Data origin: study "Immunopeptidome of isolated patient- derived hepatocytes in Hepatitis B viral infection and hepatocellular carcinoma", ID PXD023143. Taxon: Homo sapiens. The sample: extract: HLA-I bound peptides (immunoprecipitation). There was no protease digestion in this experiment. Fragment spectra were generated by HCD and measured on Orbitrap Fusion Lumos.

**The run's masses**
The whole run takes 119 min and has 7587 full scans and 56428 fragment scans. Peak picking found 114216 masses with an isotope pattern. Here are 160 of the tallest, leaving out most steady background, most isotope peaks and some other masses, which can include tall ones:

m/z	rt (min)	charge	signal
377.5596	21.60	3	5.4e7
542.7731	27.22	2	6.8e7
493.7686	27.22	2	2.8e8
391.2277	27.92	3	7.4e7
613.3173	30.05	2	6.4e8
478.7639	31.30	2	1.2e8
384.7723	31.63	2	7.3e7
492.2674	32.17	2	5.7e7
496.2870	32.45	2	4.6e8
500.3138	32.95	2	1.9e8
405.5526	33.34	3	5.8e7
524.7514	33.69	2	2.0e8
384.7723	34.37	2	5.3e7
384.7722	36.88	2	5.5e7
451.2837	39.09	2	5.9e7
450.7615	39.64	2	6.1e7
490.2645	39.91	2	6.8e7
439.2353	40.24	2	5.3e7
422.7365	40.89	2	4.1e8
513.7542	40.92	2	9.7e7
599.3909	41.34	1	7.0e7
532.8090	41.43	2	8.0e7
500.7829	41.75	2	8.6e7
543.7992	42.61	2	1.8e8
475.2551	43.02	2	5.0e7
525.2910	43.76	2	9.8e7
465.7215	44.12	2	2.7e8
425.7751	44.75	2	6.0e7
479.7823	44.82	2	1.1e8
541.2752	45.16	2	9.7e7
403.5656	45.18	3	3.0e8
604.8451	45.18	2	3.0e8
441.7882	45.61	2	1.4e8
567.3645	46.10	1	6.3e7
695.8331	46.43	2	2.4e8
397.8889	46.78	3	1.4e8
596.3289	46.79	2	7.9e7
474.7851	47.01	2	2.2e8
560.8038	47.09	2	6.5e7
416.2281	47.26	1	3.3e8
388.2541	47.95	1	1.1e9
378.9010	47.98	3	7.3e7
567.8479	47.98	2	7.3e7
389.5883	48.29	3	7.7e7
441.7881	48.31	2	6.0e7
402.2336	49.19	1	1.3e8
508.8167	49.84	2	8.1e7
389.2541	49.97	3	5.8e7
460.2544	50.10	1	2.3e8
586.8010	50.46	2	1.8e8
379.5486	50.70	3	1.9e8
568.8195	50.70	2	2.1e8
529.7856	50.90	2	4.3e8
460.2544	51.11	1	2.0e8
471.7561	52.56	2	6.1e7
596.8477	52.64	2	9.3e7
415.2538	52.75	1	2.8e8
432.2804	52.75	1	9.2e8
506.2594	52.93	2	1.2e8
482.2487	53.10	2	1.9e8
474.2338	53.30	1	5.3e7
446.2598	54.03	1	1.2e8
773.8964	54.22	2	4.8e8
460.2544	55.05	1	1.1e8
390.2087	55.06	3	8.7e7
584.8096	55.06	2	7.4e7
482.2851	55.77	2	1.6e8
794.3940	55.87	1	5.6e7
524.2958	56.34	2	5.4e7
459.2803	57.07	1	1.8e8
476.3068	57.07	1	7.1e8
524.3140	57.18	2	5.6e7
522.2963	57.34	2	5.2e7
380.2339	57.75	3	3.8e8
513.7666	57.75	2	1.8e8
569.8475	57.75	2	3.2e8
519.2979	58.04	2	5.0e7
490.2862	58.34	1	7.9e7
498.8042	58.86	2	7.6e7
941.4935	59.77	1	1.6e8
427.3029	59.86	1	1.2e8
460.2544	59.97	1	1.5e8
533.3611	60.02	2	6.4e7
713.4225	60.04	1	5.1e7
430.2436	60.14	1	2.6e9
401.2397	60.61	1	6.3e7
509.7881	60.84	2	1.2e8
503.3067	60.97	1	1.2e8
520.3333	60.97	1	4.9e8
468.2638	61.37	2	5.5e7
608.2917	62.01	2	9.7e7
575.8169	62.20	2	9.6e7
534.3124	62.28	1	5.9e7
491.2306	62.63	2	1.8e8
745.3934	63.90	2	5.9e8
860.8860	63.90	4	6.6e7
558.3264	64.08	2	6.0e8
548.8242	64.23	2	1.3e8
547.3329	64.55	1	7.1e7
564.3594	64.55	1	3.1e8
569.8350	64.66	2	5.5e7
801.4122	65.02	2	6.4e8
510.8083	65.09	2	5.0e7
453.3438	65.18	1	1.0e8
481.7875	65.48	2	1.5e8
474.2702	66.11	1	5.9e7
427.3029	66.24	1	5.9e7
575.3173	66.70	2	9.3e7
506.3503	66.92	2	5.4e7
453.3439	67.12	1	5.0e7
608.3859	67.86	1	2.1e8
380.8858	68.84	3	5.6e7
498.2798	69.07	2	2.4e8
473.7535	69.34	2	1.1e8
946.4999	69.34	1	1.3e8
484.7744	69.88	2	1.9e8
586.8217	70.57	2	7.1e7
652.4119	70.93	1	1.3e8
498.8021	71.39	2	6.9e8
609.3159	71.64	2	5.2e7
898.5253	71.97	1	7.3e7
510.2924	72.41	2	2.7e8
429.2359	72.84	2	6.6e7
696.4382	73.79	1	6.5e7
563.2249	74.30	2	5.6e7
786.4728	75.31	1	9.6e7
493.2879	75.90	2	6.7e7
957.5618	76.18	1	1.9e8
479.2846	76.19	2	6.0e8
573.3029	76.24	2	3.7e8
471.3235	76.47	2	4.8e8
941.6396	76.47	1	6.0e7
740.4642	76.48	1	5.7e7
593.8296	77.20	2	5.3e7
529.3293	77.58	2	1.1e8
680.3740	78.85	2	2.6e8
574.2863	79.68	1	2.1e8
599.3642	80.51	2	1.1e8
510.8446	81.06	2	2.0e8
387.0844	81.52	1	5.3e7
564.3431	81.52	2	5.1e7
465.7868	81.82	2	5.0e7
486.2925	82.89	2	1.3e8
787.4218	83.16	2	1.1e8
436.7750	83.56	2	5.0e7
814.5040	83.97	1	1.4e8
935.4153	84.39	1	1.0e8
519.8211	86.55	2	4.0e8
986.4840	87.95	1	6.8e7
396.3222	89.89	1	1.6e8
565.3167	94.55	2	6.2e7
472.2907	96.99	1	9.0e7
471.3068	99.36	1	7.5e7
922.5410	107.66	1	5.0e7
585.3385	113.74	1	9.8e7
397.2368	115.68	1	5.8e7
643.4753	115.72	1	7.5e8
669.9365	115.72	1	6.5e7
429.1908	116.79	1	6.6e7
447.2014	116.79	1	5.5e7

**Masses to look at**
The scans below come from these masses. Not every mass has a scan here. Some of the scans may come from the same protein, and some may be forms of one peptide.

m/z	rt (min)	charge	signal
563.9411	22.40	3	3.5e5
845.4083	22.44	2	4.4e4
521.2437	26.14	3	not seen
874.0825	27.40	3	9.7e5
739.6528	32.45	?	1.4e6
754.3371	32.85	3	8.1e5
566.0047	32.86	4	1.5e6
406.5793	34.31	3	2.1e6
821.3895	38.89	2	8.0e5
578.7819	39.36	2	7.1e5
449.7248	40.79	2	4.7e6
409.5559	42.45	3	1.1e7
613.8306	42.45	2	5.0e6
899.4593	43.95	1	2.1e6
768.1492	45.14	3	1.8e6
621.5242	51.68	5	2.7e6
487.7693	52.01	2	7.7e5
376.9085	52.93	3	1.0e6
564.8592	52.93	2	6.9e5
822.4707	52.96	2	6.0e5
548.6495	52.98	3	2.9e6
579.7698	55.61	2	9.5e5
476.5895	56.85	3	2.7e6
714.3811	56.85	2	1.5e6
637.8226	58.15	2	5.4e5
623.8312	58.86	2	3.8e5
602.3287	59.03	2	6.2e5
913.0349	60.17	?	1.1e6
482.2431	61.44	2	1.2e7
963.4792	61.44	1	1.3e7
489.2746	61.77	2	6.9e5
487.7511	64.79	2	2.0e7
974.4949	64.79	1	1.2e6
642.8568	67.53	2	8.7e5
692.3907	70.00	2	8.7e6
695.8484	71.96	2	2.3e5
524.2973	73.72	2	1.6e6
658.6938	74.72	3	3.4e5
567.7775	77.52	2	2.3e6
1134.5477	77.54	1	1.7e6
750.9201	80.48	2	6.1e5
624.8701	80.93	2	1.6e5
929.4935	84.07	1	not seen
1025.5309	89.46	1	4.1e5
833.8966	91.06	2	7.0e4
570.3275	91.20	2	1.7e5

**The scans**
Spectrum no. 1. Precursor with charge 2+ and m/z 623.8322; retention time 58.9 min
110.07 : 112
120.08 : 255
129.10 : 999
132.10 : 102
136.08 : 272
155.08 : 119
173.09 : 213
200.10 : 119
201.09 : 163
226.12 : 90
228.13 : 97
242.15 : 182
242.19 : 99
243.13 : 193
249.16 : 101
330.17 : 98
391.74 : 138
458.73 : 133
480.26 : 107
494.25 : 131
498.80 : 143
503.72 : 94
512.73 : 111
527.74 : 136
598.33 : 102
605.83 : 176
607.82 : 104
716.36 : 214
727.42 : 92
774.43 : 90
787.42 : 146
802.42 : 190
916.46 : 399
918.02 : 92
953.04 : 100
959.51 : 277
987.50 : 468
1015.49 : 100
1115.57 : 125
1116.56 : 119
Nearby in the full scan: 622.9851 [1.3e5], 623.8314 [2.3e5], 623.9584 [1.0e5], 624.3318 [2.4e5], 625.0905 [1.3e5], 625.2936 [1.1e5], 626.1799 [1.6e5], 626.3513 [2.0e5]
Best candidate: AEQLRGFNAQL
Match probability: 95%
Lower-ranked matches: n/a
Peak labels: y1 = 132.10, b2 = 201.09, b5 = 598.33, b7 = 802.42, b8 = 916.46, b8++ = 458.73, b9 = 987.50, b9++ = 494.25, b10 = 1115.57, y2-H2O = 242.15, y2-NH3 = 243.13, a2 = 173.09, a7 = 774.43, a9 = 959.51, Imm-F = 120.08

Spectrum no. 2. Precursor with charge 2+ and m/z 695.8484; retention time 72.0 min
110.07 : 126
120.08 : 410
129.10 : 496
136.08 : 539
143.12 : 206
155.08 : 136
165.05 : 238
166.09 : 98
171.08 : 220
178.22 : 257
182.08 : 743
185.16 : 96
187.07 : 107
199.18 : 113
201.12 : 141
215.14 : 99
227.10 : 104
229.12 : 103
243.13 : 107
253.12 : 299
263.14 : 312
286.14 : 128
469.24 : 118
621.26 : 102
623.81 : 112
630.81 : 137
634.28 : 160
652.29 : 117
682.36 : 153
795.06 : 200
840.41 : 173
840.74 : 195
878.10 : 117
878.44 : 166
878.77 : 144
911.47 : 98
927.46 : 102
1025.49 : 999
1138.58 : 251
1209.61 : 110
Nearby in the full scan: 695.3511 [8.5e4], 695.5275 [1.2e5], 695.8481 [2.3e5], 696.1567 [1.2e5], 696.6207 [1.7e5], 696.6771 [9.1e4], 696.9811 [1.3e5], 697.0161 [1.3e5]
Best candidate: KLYYNLDDIAY
Match probability: 90%
Lower-ranked matches: n/a
Peak labels: y1 = 182.08, y2 = 253.12, b5 = 682.36, b8 = 1025.49, b9 = 1138.58, b10 = 1209.61, Imm-Y = 136.08

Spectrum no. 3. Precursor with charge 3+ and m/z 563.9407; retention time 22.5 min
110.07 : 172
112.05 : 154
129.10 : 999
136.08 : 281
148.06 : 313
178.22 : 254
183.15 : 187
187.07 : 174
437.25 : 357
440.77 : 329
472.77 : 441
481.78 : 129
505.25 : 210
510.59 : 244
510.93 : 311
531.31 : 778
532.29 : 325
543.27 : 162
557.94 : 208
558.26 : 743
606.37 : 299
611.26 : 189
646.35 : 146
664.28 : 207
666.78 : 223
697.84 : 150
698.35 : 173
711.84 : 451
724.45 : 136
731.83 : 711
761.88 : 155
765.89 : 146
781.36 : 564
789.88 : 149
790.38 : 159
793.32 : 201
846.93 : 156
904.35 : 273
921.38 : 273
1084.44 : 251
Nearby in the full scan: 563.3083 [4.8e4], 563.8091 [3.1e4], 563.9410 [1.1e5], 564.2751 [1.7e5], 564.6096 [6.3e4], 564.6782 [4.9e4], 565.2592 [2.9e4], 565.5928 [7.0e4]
Best candidate: KVLQHYQESDKGEE
Match probability: 99%
Lower-ranked matches: n/a
Peak labels: y1 = 148.06, y6 = 664.28, y7 = 793.32, y8 = 921.38, y9 = 1084.44, y10++ = 611.26, y12++ = 731.83, y13++ = 781.36, b5 = 606.37, y8-NH3 = 904.35, y11-NH3++ = 666.78, b8-NH3++ = 505.25, b12-H2O++ = 698.35, parent-H2O+++ = 557.94, parent-NH3+++ = 558.26, int GE = 187.07, Imm-H = 110.07, Imm-Y = 136.08

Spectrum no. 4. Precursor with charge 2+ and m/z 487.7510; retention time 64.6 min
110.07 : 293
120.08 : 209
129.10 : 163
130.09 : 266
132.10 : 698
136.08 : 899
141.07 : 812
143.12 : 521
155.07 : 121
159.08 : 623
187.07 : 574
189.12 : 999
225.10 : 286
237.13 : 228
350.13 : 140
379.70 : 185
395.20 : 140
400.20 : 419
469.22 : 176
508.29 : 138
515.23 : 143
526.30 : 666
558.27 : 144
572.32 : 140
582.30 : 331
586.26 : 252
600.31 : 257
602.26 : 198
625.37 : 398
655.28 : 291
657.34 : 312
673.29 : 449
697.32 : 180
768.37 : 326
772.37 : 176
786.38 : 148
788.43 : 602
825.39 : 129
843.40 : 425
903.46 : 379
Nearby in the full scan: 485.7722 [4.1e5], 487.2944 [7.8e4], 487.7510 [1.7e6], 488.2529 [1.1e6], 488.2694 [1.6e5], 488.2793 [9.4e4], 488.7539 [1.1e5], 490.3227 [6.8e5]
Best candidate: ADYVHSLGL
Match probability: 99%
Lower-ranked matches: n/a
Peak labels: y1 = 132.10, y2 = 189.12, y5 = 526.30, y6 = 625.37, y7 = 788.43, y8 = 903.46, b2 = 187.07, b3 = 350.13, b5 = 586.26, b6 = 673.29, b7 = 786.38, b8 = 843.40, y5-H2O = 508.29, b6-H2O = 655.28, b7-H2O = 768.37, b8-H2O = 825.39, a2 = 159.08, a5 = 558.27, int HS = 225.10, int VH = 237.13, int HSLG = 395.20, int YVH = 400.20, int DYVH = 515.23, Imm-H = 110.07, Imm-Y = 136.08

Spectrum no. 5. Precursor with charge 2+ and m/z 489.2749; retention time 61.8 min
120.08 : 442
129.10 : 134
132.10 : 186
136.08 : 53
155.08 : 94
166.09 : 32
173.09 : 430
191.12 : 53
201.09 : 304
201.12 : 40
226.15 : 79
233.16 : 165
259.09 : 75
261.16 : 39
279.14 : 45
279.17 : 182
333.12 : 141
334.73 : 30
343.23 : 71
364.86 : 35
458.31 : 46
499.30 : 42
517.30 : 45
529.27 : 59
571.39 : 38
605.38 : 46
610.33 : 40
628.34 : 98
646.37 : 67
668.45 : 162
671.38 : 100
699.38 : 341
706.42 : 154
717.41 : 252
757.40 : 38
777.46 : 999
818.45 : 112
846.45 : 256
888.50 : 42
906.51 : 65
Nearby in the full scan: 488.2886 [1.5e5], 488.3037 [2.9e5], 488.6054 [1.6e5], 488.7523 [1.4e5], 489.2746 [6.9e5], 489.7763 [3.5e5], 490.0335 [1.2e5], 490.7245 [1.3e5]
Best candidate: AEATRVAFL
Match probability: 99%
Lower-ranked matches: n/a
Peak labels: y1 = 132.10, y2 = 279.17, y5 = 605.38, y6 = 706.42, y7 = 777.46, y8 = 906.51, b2 = 201.09, b5 = 529.27, b6 = 628.34, b7 = 699.38, b8 = 846.45, y2-H2O = 261.16, y8-H2O = 888.50, b6-H2O = 610.33, a2 = 173.09, a7 = 671.38, a8 = 818.45, Imm-F = 120.08

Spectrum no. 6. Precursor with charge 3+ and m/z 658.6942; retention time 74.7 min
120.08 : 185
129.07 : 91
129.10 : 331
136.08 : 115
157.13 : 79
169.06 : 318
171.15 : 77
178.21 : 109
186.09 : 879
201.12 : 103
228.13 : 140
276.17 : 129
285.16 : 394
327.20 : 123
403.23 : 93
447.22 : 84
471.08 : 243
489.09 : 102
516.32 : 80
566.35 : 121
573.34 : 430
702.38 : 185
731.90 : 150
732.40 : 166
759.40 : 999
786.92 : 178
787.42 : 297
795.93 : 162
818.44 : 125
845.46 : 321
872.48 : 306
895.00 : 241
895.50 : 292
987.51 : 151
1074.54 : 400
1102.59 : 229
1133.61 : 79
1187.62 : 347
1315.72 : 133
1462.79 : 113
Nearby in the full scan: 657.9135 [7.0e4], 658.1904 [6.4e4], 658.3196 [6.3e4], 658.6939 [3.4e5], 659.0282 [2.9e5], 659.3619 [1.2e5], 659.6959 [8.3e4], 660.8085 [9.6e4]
Best candidate: GQVVQFKLSDIGEGIREV
Match probability: 99%
Lower-ranked matches: n/a
Peak labels: y3 = 403.23, y4 = 516.32, y5 = 573.34, y6 = 702.38, y7 = 759.40, y8 = 872.48, y9 = 987.51, y10 = 1074.54, y11 = 1187.62, y12 = 1315.72, y13 = 1462.79, y13++ = 731.90, y14++ = 795.93, y15++ = 845.46, y16++ = 895.00, b2 = 186.09, b3 = 285.16, b10 = 1102.59, y14-H2O++ = 786.92, y14-NH3++ = 787.42, b2-NH3 = 169.06, int LS = 201.12, int QV = 228.13, int FK = 276.17, int QVV = 327.20, Imm-F = 120.08, y13++ iso1 = 732.40, y16++ iso1 = 895.50

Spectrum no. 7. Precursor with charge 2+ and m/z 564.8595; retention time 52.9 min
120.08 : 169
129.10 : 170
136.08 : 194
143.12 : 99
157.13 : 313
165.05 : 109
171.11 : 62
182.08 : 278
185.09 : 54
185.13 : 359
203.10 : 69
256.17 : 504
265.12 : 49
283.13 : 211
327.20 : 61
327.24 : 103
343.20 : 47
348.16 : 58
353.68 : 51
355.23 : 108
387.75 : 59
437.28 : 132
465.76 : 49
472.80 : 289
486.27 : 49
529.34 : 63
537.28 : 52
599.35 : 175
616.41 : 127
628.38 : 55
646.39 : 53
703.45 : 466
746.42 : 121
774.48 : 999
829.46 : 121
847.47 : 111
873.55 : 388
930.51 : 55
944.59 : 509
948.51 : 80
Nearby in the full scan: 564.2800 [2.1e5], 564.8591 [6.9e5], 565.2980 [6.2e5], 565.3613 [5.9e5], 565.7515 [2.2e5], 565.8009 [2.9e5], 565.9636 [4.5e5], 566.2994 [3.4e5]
Best candidate: ALAVASSLLRK
Match probability: 99%
Lower-ranked matches: n/a
Peak labels: y5 = 616.41, y6 = 703.45, y7 = 774.48, y7++ = 387.75, y8 = 873.55, y8++ = 437.28, y9 = 944.59, y9++ = 472.80, y10++ = 529.34, b2 = 185.13, b3 = 256.17, b4 = 355.23, y1-H2O = 129.10, a2 = 157.13, a4 = 327.24, int AV-CO = 143.12, int AV = 171.11
Further peaks fit a co-eluting peptide: KQTQIFTTY (2+), giving y1 = 182.08, y2 = 283.13, b4 = 486.27, b5 = 599.35, b6 = 746.42, b7 = 847.47, b8 = 948.51

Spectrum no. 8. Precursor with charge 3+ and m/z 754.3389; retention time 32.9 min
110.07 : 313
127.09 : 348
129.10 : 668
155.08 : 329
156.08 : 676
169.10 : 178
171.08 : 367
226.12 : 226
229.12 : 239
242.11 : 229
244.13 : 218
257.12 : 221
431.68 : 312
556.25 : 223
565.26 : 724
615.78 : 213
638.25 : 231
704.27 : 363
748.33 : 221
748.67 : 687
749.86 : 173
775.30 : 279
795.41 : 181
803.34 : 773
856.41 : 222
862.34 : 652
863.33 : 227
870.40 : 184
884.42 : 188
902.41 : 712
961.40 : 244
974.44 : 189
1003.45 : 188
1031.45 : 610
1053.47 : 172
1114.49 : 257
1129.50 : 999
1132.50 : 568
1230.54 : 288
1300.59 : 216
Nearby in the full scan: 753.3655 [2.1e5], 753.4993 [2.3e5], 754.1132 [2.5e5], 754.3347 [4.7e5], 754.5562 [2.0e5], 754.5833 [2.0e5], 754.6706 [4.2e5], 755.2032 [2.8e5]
Best candidate: KDSEEDVVETPAVSHDEHTH
Match probability: 99%
Lower-ranked matches: n/a
Peak labels: y1 = 156.08, y2 = 257.12, y5 = 638.25, y7 = 862.34, y7++ = 431.68, y8 = 961.40, y10 = 1129.50, y10++ = 565.26, y11 = 1230.54, y11++ = 615.78, b2 = 244.13, b6 = 704.27, b7 = 803.34, b8 = 902.41, b9 = 1031.45, b10 = 1132.50, b12 = 1300.59, b19++ = 1053.47, y10-H2O++ = 556.25, b2-H2O = 226.12, b10-H2O = 1114.49, parent-H2O+++ = 748.33, parent-NH3+++ = 748.67, int PA = 169.10, int VE = 229.12, Imm-H = 110.07

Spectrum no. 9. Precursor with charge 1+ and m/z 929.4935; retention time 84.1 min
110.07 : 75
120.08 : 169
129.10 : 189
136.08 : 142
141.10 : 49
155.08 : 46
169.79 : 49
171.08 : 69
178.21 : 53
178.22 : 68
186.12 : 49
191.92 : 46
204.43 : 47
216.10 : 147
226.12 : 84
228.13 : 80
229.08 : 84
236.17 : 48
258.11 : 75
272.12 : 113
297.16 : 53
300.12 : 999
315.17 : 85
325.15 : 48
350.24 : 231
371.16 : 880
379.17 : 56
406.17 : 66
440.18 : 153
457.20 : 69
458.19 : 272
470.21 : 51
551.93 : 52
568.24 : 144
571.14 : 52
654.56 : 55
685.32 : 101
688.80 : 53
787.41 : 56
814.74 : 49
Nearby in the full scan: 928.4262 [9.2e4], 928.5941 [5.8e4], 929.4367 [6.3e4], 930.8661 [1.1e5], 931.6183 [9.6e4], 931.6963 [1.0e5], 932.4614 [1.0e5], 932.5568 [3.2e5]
Best candidate: [+42.0106]-ADAASQVLL
Match probability: 99%
Lower-ranked matches: n/a
Peak labels: b2 = 229.08, b3 = 300.12, b4 = 371.16, b5 = 458.19, b7 = 685.32, b5-H2O = 440.18, b6-H2O = 568.24, a3 = 272.12, int SQ = 216.10, int QV = 228.13, int DAA = 258.11, int SQV-H2O = 297.16, int SQV = 315.17

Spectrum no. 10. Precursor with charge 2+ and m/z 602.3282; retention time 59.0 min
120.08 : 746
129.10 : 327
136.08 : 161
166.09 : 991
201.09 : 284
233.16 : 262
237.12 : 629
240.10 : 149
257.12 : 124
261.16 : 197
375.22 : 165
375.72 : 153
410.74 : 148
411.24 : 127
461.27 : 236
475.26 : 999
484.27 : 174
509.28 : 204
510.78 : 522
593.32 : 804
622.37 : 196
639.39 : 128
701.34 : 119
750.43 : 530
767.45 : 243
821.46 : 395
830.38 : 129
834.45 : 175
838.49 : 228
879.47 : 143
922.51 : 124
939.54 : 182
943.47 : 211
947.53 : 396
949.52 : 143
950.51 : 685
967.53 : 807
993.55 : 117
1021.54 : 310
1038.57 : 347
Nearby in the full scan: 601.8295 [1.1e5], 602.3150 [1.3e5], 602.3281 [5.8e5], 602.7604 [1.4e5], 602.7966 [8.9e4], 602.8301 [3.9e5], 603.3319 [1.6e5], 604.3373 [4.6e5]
Best candidate: QQIRLQAEAF
Match probability: 99%
Lower-ranked matches: n/a
Peak labels: y1 = 166.09, y2 = 237.12, y7 = 834.45, y8 = 947.53, b2 = 257.12, b5 = 639.39, b6 = 767.45, b7 = 838.49, b8 = 967.53, b8++ = 484.27, b9 = 1038.57, b2-NH3 = 240.10, b4-NH3 = 509.28, b5-NH3 = 622.37, b6-NH3 = 750.43, b6-H2O++ = 375.22, b6-NH3++ = 375.72, b7-NH3 = 821.46, b7-H2O++ = 410.74, b7-NH3++ = 411.24, b8-H2O = 949.52, b8-NH3 = 950.51, b8-H2O++ = 475.26, b9-NH3 = 1021.54, b9-H2O++ = 510.78, a8 = 939.54, parent-H2O++ = 593.32, int AE = 201.09, Imm-F = 120.08

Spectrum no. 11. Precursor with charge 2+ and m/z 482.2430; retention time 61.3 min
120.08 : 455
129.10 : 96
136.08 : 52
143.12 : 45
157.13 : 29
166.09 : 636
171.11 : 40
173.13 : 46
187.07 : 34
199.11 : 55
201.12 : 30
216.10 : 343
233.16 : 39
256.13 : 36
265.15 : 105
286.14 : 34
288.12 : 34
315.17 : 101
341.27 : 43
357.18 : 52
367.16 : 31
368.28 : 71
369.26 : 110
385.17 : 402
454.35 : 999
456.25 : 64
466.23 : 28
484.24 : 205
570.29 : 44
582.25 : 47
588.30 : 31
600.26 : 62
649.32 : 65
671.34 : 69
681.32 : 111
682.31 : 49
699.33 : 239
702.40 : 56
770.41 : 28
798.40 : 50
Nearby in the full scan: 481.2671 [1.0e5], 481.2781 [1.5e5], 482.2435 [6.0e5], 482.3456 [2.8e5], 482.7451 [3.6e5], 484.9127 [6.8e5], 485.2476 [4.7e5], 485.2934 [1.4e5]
Best candidate: SQVPTGEVF
Match probability: 99%
Lower-ranked matches: n/a
Peak labels: y1 = 166.09, y2 = 265.15, y6 = 649.32, b2 = 216.10, b3 = 315.17, b6 = 570.29, b7 = 699.33, b8 = 798.40, b7-H2O = 681.32, a7 = 671.34, a8 = 770.41, int PT-CO = 171.11, int GE = 187.07, int PT = 199.11, int PTG = 256.13, int GEV = 286.14, int TGE = 288.12, int PTGE = 385.17, int PTGEV = 484.24, Imm-F = 120.08

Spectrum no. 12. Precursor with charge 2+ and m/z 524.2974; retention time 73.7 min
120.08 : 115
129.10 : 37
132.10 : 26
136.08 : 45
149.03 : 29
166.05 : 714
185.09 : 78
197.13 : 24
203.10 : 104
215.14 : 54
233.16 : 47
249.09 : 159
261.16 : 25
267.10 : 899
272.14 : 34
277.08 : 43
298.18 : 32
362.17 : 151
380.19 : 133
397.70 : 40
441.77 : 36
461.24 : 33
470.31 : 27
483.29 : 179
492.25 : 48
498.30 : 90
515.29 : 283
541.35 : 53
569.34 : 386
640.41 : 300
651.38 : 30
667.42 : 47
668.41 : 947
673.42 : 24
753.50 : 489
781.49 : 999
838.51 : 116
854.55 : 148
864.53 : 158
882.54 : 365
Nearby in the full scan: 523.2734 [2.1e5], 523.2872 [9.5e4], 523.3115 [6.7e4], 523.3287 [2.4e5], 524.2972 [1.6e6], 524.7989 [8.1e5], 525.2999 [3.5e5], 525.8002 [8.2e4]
Best candidate: RDILAVLTM[+15.9949]
Match probability: 99%
Lower-ranked matches: n/a
Peak labels: y1 = 166.05, y2 = 267.10, y3 = 380.19, b2 = 272.14, b4 = 498.30, b5 = 569.34, b6 = 668.41, b7 = 781.49, b8 = 882.54, b8++ = 441.77, y2-CH4SO = 203.10, y2-H2O = 249.09, y3-H2O = 362.17, y4-H2O = 461.24, b6-NH3 = 651.38, b8-H2O = 864.53, a4 = 470.31, a5 = 541.35, a6 = 640.41, a7 = 753.50, a8 = 854.55, parent-H2O++ = 515.29, int LT-H2O = 197.13, int LT = 215.14

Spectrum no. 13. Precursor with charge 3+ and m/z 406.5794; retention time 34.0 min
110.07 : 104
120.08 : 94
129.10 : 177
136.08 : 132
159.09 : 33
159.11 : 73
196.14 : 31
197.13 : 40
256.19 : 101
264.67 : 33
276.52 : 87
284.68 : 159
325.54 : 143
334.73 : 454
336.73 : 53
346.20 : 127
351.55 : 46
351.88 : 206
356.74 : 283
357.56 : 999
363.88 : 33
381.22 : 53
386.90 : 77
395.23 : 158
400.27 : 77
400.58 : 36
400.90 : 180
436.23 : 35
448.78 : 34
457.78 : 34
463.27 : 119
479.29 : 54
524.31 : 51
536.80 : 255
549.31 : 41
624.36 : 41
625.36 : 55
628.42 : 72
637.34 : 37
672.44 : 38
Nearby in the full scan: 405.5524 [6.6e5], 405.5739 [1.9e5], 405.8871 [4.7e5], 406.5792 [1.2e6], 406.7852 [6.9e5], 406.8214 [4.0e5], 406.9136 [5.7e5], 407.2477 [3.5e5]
Best candidate: KDRLRINRF
Match probability: 90%
Lower-ranked matches: n/a
Peak labels: y3 = 436.23, y4 = 549.31, y7+++ = 325.54, y8+++ = 363.88, b7++ = 448.78, y7-NH3++ = 479.29, y8-NH3++ = 536.80, parent-H2O+++ = 400.58, parent-NH3+++ = 400.90, Imm-F = 120.08

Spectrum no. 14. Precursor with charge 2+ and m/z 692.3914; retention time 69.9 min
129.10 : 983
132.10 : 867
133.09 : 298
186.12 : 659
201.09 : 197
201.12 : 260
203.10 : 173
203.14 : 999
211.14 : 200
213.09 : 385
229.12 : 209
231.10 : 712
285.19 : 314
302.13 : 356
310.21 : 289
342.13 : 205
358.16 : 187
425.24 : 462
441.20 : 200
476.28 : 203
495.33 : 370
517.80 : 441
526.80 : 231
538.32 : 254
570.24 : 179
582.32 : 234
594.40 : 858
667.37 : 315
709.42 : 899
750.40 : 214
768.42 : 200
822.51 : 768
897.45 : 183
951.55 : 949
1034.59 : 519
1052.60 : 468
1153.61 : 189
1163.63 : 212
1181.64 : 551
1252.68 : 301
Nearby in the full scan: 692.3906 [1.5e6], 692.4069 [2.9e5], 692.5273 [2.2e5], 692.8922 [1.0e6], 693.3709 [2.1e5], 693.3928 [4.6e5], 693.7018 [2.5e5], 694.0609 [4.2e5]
Best candidate: VGKPLVDIETEAL
Match probability: 99%
Lower-ranked matches: n/a
Peak labels: y1 = 132.10, y2 = 203.14, b3 = 285.19, b5 = 495.33, b6 = 594.40, b7 = 709.42, b8 = 822.51, b9 = 951.55, b9++ = 476.28, b10 = 1052.60, b10++ = 526.80, b11 = 1181.64, b12 = 1252.68, b10-H2O = 1034.59, b10-H2O++ = 517.80, b11-H2O = 1163.63, b11-H2O++ = 582.32, a2 = 129.10, int GK = 186.12, int EA = 201.09, int DI-CO = 201.12, int ET-CO = 203.10, int PL = 211.14, int ET-H2O = 213.09, int DI = 229.12, int ET = 231.10, int TEA = 302.13, int PLV = 310.21, int DIE = 358.16, int PLVD = 425.24, int PLVDI = 538.32, int PLVDIE = 667.37

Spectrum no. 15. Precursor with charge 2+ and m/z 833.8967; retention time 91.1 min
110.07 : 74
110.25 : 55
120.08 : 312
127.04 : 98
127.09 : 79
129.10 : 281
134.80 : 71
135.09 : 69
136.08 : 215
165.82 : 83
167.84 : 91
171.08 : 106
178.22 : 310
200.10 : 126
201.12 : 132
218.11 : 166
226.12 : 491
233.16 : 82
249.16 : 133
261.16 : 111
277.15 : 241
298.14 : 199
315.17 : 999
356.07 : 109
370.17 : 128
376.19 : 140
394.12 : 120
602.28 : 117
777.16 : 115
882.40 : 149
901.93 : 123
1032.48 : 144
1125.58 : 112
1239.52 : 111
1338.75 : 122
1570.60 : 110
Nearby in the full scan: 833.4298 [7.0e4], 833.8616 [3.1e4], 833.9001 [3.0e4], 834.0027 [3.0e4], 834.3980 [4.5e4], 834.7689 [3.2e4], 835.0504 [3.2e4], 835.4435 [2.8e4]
Best candidate: FLYDDLDLEDIPQA
Match probability: 90%
Lower-ranked matches: n/a
Peak labels: y2 = 218.11, y3 = 315.17, b2 = 261.16, y2-H2O = 200.10, y3-NH3 = 298.14, a2 = 233.16, int YDD = 394.12, Imm-F = 120.08, Imm-Y = 136.08

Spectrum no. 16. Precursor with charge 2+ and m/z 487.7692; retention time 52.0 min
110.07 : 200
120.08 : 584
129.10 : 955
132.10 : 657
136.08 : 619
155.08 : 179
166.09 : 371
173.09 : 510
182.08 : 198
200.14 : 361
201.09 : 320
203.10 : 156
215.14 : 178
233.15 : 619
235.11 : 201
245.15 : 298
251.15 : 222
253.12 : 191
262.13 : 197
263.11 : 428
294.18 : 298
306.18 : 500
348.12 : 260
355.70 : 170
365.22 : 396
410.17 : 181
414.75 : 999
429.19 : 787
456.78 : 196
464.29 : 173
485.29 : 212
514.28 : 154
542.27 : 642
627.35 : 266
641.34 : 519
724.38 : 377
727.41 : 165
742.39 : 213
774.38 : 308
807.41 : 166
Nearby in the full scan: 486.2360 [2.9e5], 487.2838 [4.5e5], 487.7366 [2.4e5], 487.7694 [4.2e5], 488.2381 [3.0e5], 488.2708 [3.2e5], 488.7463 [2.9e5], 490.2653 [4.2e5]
Best candidate: YQHIVTTL
Match probability: 90%
Lower-ranked matches: n/a
Peak labels: y1 = 132.10, y2 = 233.15, b3 = 429.19, b4 = 542.27, b5 = 641.34, b6 = 742.39, y2-H2O = 215.14, b6-H2O = 724.38, a4 = 514.28, Imm-H = 110.07, Imm-Y = 136.08
Further peaks fit a co-eluting peptide: AEM[+15.9949]YVAKF (2+), giving y1 = 166.09, b2 = 201.09, y2 = 294.18, b3 = 348.12, y3 = 365.22, y4 = 464.29, y5 = 627.35, y6 = 774.38

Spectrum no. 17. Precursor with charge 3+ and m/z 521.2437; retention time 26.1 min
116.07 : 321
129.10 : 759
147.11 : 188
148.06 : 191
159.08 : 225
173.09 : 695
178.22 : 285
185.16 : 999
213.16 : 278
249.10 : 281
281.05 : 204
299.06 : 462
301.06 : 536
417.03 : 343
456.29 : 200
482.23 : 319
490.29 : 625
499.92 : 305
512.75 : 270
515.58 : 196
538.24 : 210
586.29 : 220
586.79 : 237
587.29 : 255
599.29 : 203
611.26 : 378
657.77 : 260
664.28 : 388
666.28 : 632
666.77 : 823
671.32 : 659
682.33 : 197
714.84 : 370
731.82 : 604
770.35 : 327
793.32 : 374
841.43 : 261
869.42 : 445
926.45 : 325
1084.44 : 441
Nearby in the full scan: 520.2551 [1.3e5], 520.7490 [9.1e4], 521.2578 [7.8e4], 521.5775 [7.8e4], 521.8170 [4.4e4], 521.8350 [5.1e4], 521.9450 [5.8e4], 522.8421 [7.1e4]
Against scan 3, the neutral mass is about 128.09 Da lighter. Recurring here: scan 3's y1, y6, y7, y9, y10++ and y12++.
Best candidate: VLQHYQESDKGEE
Match probability: 99%
Lower-ranked matches: n/a
Peak labels: y1 = 148.06, y6 = 664.28, y7 = 793.32, y9 = 1084.44, y10++ = 611.26, y12++ = 731.82, b2 = 213.16, y11-H2O++ = 666.28, y11-NH3++ = 666.77, a2 = 185.16

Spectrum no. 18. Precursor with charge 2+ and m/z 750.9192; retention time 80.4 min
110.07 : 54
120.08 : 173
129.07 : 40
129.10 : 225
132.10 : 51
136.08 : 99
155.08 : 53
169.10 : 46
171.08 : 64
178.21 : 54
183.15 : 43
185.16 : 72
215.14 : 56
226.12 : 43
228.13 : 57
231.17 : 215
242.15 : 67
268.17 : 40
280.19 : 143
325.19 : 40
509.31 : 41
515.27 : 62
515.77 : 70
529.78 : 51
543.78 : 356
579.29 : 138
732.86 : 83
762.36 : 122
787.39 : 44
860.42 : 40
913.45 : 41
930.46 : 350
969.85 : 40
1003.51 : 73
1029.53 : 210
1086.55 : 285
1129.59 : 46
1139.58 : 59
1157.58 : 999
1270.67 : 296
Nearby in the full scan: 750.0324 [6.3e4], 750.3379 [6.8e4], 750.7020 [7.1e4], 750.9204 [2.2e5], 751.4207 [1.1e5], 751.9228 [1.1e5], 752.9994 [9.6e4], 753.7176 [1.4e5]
Best candidate: QIVHQASAGHQIIV
Match probability: 90%
Lower-ranked matches: n/a
Peak labels: y2 = 231.17, b2 = 242.15, b10 = 1029.53, b10++ = 515.27, b11 = 1157.58, b11++ = 579.29, b12 = 1270.67, b11-H2O = 1139.58, a11 = 1129.59, int AG = 129.07, Imm-H = 110.07, b10++ iso1 = 515.77

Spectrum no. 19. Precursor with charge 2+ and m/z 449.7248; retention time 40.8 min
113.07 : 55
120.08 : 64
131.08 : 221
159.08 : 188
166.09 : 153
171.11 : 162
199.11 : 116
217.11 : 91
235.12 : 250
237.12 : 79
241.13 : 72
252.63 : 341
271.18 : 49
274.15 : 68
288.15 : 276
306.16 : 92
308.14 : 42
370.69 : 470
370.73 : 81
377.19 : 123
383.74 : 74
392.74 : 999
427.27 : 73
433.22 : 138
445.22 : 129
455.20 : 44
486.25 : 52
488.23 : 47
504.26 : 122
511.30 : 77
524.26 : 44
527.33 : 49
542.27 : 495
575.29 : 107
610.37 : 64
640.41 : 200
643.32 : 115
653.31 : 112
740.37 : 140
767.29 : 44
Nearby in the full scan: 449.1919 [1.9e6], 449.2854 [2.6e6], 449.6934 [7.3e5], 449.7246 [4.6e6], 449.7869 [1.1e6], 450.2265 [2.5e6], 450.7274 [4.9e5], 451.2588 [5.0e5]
Best candidate: ASPTPHAAF
Match probability: 99%
Lower-ranked matches: n/a
Peak labels: y1 = 166.09, y2 = 237.12, y4 = 445.22, y5 = 542.27, y6 = 643.32, y7 = 740.37, y7++ = 370.69, b2 = 159.08, a2 = 131.08, int PHA = 306.16, int PHAA = 377.19, int PTPH = 433.22, int PTPHA = 504.26, int PTPHAA = 575.29, Imm-F = 120.08

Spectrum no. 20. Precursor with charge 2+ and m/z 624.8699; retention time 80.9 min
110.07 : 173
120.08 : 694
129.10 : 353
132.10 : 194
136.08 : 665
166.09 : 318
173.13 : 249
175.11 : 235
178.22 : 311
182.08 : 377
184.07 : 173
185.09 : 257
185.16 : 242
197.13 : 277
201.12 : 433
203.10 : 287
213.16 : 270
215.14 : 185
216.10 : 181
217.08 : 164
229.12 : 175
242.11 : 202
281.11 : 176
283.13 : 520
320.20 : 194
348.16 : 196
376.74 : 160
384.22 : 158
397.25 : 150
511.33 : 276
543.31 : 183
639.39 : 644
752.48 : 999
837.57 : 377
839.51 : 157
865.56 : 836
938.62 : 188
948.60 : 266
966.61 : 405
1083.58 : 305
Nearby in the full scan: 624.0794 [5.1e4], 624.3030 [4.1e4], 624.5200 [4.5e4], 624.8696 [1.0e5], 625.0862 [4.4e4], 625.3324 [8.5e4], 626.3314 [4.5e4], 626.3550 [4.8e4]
Best candidate: RQLLQLLTTY
Match probability: 99%
Lower-ranked matches: n/a
Peak labels: y1 = 182.08, y2 = 283.13, b4 = 511.33, b5 = 639.39, b5++ = 320.20, b6 = 752.48, b6++ = 376.74, b7 = 865.56, b8 = 966.61, b8-H2O = 948.60, a7 = 837.57, a8 = 938.62, int TT-CO = 175.11, int TT-H2O = 185.09, int LT-H2O = 197.13, int TT = 203.10, int LT = 215.14, Imm-Y = 136.08

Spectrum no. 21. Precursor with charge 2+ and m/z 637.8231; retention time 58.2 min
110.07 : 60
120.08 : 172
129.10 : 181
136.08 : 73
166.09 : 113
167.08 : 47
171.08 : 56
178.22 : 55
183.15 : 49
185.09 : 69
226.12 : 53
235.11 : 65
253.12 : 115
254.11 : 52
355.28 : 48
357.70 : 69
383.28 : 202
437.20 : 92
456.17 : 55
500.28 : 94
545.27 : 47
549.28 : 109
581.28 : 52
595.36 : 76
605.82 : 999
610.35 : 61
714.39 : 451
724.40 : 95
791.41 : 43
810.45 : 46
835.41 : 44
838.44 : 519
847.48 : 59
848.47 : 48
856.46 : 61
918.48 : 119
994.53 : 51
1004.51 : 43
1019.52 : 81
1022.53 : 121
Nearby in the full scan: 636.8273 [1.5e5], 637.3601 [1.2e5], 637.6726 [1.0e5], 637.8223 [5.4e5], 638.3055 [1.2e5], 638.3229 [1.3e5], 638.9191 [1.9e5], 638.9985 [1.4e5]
Best candidate: RLIPDENPSSF
Match probability: 99%
Lower-ranked matches: n/a
Peak labels: y1 = 166.09, y2 = 253.12, y4 = 437.20, b3 = 383.28, b5 = 595.36, b6 = 724.40, b7 = 838.44, b9 = 1022.53, y2-H2O = 235.11, b9-H2O = 1004.51, a3 = 355.28, a7 = 810.45, a9 = 994.53, int PDEN = 456.17, Imm-F = 120.08

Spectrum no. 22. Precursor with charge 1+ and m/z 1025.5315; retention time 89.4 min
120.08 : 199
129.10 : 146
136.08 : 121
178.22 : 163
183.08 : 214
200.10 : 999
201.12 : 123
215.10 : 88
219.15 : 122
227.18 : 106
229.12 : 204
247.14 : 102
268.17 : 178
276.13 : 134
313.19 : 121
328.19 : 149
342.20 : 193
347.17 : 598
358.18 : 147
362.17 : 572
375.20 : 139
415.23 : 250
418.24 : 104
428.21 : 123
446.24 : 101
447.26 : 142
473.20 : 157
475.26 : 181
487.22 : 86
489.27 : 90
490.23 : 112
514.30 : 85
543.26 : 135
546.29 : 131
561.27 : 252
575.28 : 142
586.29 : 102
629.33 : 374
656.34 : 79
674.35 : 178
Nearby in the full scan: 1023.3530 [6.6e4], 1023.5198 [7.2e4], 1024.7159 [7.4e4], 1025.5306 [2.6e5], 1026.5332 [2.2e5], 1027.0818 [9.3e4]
Best candidate: AQFVDLLGY
Match probability: 99%
Lower-ranked matches: n/a
Peak labels: b2 = 200.10, b3 = 347.17, b4 = 446.24, b5 = 561.27, b6 = 674.35, y4-H2O = 447.26, b5-H2O = 543.26, b6-H2O = 656.34, a4 = 418.24, int VDL = 328.19, int DLL = 342.20, int FVD = 362.17, int QFV = 375.20, int FVDL = 475.26, int QFVD = 490.23, Imm-F = 120.08, Imm-Y = 136.08

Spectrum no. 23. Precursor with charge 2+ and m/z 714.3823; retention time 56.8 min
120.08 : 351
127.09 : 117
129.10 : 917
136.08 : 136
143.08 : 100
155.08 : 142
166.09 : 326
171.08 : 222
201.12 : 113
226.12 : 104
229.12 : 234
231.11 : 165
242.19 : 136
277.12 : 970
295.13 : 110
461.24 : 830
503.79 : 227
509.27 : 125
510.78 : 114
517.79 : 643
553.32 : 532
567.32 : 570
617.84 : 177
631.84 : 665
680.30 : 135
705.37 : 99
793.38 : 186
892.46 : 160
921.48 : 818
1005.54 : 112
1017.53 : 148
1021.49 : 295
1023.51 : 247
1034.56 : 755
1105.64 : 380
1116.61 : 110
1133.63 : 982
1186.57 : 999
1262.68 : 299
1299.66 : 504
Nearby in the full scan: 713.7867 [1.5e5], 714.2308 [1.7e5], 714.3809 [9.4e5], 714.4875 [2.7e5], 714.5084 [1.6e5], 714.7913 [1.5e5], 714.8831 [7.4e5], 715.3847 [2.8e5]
Best candidate: KLYSRTGDIVEF
Match probability: 99%
Lower-ranked matches: n/a
Peak labels: y1 = 166.09, y2 = 295.13, y9 = 1023.51, y10 = 1186.57, y11 = 1299.66, b2 = 242.19, b8 = 921.48, b8++ = 461.24, b9 = 1034.56, b9++ = 517.79, b10 = 1133.63, b10++ = 567.32, b11 = 1262.68, b11++ = 631.84, y2-H2O = 277.12, b9-NH3 = 1017.53, b9-NH3++ = 509.27, b10-NH3 = 1116.61, a10 = 1105.64, parent-H2O++ = 705.37, int DI-CO = 201.12, int DI = 229.12, Imm-F = 120.08, Imm-Y = 136.08

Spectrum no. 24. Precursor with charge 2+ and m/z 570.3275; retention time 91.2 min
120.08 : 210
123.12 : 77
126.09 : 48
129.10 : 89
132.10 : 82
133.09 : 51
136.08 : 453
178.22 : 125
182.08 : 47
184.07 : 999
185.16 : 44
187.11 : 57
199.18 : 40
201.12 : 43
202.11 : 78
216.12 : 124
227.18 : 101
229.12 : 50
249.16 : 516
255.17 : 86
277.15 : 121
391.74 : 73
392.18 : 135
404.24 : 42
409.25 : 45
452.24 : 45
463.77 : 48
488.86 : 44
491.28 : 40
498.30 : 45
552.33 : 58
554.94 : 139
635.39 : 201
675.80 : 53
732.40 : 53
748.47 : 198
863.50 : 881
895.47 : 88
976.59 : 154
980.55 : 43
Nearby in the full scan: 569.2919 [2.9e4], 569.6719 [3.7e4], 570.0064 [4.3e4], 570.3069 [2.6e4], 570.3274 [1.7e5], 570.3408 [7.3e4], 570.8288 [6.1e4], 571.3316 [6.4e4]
Best candidate: YLDIARYLL
Match probability: 98%
Lower-ranked matches: n/a
Peak labels: y1 = 132.10, y5 = 635.39, y6 = 748.47, y7 = 863.50, y8 = 976.59, b2 = 277.15, b3 = 392.18, b6 = 732.40, b7 = 895.47, y2-H2O = 227.18, a2 = 249.16, int LD-CO = 201.12, int LD = 229.12, Imm-Y = 136.08

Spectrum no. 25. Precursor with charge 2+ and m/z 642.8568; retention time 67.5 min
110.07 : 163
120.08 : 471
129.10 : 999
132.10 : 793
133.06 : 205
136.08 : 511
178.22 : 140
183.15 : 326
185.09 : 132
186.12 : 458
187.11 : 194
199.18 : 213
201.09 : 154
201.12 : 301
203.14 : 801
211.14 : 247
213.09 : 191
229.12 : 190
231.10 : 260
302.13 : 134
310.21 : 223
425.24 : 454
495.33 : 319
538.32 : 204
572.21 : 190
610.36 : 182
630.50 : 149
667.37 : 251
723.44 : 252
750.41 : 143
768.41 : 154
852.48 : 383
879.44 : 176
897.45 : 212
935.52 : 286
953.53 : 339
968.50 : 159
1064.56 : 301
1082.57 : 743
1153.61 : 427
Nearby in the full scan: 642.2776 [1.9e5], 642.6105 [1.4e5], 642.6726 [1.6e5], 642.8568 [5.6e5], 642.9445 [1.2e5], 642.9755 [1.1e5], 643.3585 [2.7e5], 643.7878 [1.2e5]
Compared with scan 14, this peptide measures about 99.07 Da lighter. Shared peaks include that scan's y1 and y2. Shifted by that mass: that scan's b3 to 186.12 (b2 here), b6 to 495.33 (b5 here), b7 to 610.36 (b6 here), b8 to 723.44 (b7 here), b9 to 852.48 (b8 here).
Best candidate: GKPLVDIETEAL
Match probability: 99%
Lower-ranked matches: n/a
Peak labels: y1 = 132.10, y2 = 203.14, b2 = 186.12, b5 = 495.33, b6 = 610.36, b7 = 723.44, b8 = 852.48, b9 = 953.53, b10 = 1082.57, b11 = 1153.61, b9-H2O = 935.52, b10-H2O = 1064.56, int PL-CO = 183.15, int EA = 201.09, int DI-CO = 201.12, int PL = 211.14, int ET-H2O = 213.09, int DI = 229.12, int ET = 231.10, int TEA = 302.13, int PLV = 310.21, int PLVD = 425.24, int PLVDI = 538.32, int PLVDIE = 667.37

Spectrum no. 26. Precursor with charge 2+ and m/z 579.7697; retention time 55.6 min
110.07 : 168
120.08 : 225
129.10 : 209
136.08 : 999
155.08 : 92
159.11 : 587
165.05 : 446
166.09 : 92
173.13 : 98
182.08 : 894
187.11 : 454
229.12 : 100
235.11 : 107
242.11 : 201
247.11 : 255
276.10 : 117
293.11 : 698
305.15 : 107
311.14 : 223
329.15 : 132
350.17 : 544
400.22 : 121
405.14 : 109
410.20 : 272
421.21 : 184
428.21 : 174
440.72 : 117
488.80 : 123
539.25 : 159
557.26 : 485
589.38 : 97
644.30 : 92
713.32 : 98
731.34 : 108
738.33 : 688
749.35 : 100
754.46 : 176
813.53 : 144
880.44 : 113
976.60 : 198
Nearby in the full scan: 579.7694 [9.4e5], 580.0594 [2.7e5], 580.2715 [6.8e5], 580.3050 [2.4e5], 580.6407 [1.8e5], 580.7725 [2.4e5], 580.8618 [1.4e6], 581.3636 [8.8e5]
Best candidate: SVYAPGSSVEY
Match probability: 99%
Lower-ranked matches: n/a
Peak labels: y1 = 182.08, y7 = 738.33, b2 = 187.11, b3 = 350.17, b4 = 421.21, b8 = 749.35, y2-H2O = 293.11, b7-H2O = 644.30, b8-H2O = 731.34, a2 = 159.11, int PG = 155.08, int VE = 229.12, int YA = 235.11, int PGS = 242.11, int PGSS = 329.15, int PGSSV = 428.21, int PGSSVE = 557.26, Imm-Y = 136.08

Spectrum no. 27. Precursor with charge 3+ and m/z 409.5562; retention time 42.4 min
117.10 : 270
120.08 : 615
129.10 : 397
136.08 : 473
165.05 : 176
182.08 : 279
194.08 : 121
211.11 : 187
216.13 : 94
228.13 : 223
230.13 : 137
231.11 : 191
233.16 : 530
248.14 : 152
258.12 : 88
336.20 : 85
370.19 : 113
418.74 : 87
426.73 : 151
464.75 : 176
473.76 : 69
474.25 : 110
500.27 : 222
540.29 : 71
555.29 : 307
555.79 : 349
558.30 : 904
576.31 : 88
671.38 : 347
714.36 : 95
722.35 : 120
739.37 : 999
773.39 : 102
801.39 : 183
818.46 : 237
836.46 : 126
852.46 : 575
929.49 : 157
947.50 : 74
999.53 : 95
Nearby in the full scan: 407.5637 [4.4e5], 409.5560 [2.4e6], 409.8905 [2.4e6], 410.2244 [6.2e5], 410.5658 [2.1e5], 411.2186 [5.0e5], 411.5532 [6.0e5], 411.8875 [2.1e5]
Best candidate: VQFIGRESKY
Match probability: 90%
Lower-ranked matches: n/a
Peak labels: y1 = 182.08, y6 = 739.37, y6++ = 370.19, y7 = 852.46, y7++ = 426.73, y8 = 999.53, y8++ = 500.27, b2 = 228.13, y6-NH3 = 722.35, y9-H2O++ = 555.29, y9-NH3++ = 555.79, b2-NH3 = 211.11, int SK = 216.13, Imm-F = 120.08, Imm-Y = 136.08

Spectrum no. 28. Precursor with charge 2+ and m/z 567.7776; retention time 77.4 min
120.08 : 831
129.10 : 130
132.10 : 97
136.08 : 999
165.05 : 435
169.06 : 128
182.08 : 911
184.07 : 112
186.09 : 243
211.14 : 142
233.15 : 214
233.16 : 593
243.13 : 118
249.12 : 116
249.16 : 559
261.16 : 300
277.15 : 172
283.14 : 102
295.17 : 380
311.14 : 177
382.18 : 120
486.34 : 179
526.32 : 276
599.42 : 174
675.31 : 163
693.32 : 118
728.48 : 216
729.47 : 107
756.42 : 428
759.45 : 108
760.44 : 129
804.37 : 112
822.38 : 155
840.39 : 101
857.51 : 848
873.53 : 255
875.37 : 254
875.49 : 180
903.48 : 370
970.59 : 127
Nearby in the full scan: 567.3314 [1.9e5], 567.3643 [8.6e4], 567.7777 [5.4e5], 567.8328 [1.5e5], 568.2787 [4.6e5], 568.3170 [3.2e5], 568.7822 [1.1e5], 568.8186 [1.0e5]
Best candidate: GQATTAYFLY
Match probability: 90%
Lower-ranked matches: n/a
Peak labels: y1 = 182.08, y2 = 295.17, b2 = 186.09, b7 = 693.32, b8 = 840.39, y2-H2O = 277.15, b2-NH3 = 169.06, b7-H2O = 675.31, b8-H2O = 822.38, int AYF = 382.18, Imm-F = 120.08, Imm-Y = 136.08

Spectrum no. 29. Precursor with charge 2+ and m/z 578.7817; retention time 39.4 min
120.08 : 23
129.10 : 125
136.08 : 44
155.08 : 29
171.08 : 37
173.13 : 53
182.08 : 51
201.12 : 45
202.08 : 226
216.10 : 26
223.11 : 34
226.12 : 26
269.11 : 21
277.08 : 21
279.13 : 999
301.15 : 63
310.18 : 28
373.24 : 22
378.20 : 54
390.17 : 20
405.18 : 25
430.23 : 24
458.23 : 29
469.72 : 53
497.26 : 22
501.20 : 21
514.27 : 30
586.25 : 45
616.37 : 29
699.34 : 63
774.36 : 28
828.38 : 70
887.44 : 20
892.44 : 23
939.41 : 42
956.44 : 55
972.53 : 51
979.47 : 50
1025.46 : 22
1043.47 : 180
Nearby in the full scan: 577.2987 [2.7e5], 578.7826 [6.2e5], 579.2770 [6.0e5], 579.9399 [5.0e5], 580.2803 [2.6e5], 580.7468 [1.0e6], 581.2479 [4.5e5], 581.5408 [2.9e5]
Best candidate: ISQEIM[+15.9949]EKY
Match probability: 60%
Lower-ranked matches: LSQELM[+15.9949]EKY 35%
Peak labels (best match): y1 = 182.08, y2 = 310.18, y4 = 586.25, y5 = 699.34, y6 = 828.38, y7 = 956.44, y8 = 1043.47, b2 = 201.12, b4 = 458.23, y7-CH4SO = 892.44, y7-NH3 = 939.41, y7-H2O++ = 469.72, y8-CH4SO = 979.47, y8-H2O = 1025.46, a2 = 173.13, a4 = 430.23, int EIM[+15.9949] = 390.17, int M[+15.9949]EK = 405.18, Imm-Y = 136.08

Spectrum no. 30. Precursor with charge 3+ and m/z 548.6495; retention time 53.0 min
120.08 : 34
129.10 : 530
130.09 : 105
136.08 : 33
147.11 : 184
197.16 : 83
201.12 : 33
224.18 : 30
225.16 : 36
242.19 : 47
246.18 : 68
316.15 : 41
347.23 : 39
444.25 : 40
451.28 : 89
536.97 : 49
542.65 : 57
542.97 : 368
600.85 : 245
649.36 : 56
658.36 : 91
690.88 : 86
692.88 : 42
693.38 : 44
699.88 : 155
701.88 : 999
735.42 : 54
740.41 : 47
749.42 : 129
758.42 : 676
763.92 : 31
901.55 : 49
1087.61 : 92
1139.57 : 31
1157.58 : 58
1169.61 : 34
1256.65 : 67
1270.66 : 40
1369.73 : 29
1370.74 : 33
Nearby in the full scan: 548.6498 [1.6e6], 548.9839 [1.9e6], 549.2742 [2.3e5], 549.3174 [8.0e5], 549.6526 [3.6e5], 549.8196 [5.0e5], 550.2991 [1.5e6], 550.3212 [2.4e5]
Best candidate: KLSDIGEGIREVTVK
Match probability: 99%
Lower-ranked matches: n/a
Peak labels: y1 = 147.11, y2 = 246.18, y3 = 347.23, y8 = 901.55, y8++ = 451.28, y10 = 1087.61, y11++ = 600.85, y12++ = 658.36, y13++ = 701.88, y14++ = 758.42, b2 = 242.19, b4 = 444.25, b12++ = 649.36, b13++ = 699.88, b14++ = 749.42, y1-H2O = 129.10, y1-NH3 = 130.09, y13-H2O++ = 692.88, b2-H2O = 224.18, b2-NH3 = 225.16, b13-H2O++ = 690.88, b14-H2O++ = 740.41, parent-H2O+++ = 542.65, parent-NH3+++ = 542.97, int LS = 201.12, int LSD = 316.15, y13-H2O++ iso1 = 693.38

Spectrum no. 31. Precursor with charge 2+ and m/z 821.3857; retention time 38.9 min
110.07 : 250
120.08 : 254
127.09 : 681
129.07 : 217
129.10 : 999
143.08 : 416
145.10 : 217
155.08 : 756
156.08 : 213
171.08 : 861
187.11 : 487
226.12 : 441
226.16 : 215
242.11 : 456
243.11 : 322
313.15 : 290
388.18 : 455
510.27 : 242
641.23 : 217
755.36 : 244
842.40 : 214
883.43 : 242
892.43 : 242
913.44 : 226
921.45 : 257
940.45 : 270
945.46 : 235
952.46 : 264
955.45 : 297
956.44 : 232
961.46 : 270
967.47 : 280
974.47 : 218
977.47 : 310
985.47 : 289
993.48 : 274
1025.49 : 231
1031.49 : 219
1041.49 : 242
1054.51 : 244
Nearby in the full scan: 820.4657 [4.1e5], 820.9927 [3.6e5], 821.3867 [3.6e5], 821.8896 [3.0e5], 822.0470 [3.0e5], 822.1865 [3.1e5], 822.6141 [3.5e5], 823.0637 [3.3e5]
Relative to scan 8, the neutral mass is about 619.24 Da lighter. Shared peaks include scan 8's y1. Shifted by that mass: scan 8's y7 to 243.11 (y2 here), y10 to 510.27 (y5 here).
Best candidate: KDSEEDVVETPAVSH
Match probability: 60%
Lower-ranked matches: n/a
Peak labels: y1 = 156.08, y2 = 243.11, y5 = 510.27, b2-H2O = 226.12, b3-H2O = 313.15, Imm-H = 110.07

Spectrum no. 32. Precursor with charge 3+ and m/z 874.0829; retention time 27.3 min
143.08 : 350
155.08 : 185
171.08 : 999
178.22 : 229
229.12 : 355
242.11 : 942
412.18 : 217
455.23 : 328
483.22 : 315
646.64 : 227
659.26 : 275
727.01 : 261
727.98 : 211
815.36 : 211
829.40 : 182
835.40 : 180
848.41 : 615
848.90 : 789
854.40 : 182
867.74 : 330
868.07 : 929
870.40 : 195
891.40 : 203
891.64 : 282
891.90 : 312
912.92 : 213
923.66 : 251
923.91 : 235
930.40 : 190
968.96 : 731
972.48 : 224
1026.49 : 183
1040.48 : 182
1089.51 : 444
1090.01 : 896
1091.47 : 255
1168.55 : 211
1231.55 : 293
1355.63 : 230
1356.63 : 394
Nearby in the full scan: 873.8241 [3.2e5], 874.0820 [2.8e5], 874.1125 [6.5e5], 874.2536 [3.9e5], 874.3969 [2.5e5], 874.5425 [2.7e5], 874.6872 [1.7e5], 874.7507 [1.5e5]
Best candidate: unidentified

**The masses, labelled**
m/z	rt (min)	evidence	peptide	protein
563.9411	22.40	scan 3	KVLQHYQESDKGEE	MTCH2
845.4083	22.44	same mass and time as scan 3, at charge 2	KVLQHYQESDKGEE	MTCH2
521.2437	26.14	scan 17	VLQHYQESDKGEE	MTCH2
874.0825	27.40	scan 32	no label	-
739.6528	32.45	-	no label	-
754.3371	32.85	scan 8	KDSEEDVVETPAVSHDEHTH	DBT
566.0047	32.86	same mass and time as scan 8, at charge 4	KDSEEDVVETPAVSHDEHTH	DBT
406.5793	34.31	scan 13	KDRLRINRF	EPB41L2
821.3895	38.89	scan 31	KDSEEDVVETPAVSH (uncertain)	DBT, if the peptide is right
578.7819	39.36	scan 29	ISQEIM[+15.9949]EKY (I or L uncertain)	CFHR2 (or a close relative)
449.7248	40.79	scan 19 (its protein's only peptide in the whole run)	ASPTPHAAF	YIF1B (rests on one peptide)
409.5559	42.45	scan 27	VQFIGRESKY	MTCH2
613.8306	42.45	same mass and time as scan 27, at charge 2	VQFIGRESKY	MTCH2
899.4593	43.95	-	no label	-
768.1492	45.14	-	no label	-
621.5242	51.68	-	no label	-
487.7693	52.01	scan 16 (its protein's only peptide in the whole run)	YQHIVTTL	PCYOX1 (rests on one peptide)
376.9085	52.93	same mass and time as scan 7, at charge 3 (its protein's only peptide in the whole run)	ALAVASSLLRK	OSGIN1 (rests on one peptide)
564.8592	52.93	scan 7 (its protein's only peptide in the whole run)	ALAVASSLLRK	OSGIN1 (rests on one peptide)
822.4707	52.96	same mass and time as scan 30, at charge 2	KLSDIGEGIREVTVK	DBT
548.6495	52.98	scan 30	KLSDIGEGIREVTVK	DBT
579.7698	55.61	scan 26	SVYAPGSSVEY	CFHR2
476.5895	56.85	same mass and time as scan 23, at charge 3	KLYSRTGDIVEF	CFHR2
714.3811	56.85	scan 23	KLYSRTGDIVEF	CFHR2
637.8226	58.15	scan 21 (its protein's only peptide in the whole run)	RLIPDENPSSF	RNF125 (rests on one peptide)
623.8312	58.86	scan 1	AEQLRGFNAQL	LAMB3
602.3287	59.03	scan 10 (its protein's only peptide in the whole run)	QQIRLQAEAF	APOE (rests on one peptide)
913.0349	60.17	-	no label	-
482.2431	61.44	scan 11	SQVPTGEVF	CFHR2 (or a close relative)
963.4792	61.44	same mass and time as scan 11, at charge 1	SQVPTGEVF	CFHR2 (or a close relative)
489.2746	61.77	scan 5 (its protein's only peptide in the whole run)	AEATRVAFL	IFT70B (rests on one peptide)
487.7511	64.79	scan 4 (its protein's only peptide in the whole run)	ADYVHSLGL	NAGA (rests on one peptide)
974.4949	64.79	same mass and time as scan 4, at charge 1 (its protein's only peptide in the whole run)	ADYVHSLGL	NAGA (rests on one peptide)
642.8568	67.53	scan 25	GKPLVDIETEAL	DBT
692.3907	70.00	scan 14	VGKPLVDIETEAL	DBT
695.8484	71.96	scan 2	KLYYNLDDIAY	DBT
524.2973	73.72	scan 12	RDILAVLTM[+15.9949]	HSPA14
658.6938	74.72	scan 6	GQVVQFKLSDIGEGIREV	DBT
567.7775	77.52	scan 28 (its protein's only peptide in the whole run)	GQATTAYFLY	CD74 (rests on one peptide)
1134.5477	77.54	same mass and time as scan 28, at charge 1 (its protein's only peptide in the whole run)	GQATTAYFLY	CD74 (rests on one peptide)
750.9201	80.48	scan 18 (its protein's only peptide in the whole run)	QIVHQASAGHQIIV	E4F1 (rests on one peptide)
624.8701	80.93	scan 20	RQLLQLLTTY	UBR4
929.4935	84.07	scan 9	[+42.0106]-ADAASQVLL	MTCH2
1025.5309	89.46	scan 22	AQFVDLLGY	UBR4
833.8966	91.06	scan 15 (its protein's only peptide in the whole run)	FLYDDLDLEDIPQA	CNOT3 (rests on one peptide)
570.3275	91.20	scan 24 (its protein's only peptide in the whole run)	YLDIARYLL	PPP1R12C (rests on one peptide)

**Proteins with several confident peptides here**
- Scans 2, 6, 8, 14, 25 and 30: 6 peptides of Lipoamide acyltransferase component of branched-chain alpha-keto acid dehydrogenase complex, mitochondrial (DBT, P11182). These scans cover residues 62-82 and 120-163 of its 482 residues. Scan 31 may belong here too.
- Scans 3, 9, 17 and 27: 4 peptides of Mitochondrial carrier homolog 2 (MTCH2, Q9Y6C9). These scans cover residues 2-10, 90-103 and 150-159 of its 303 residues.
- Scans 11, 23, 26 and 29: 4 peptides of Complement factor H-related protein 2 (CFHR2, P36980). These scans cover residues 43-51, 166-176, 209-217 and 228-239 of its 270 residues. 2 of the peptides could also come from a close relative.
- Scans 20 and 22: 2 peptides of E3 ubiquitin-protein ligase UBR4 (UBR4, Q5T4S7). These scans cover residues 1489-1498 and 3466-3474 of its 5183 residues.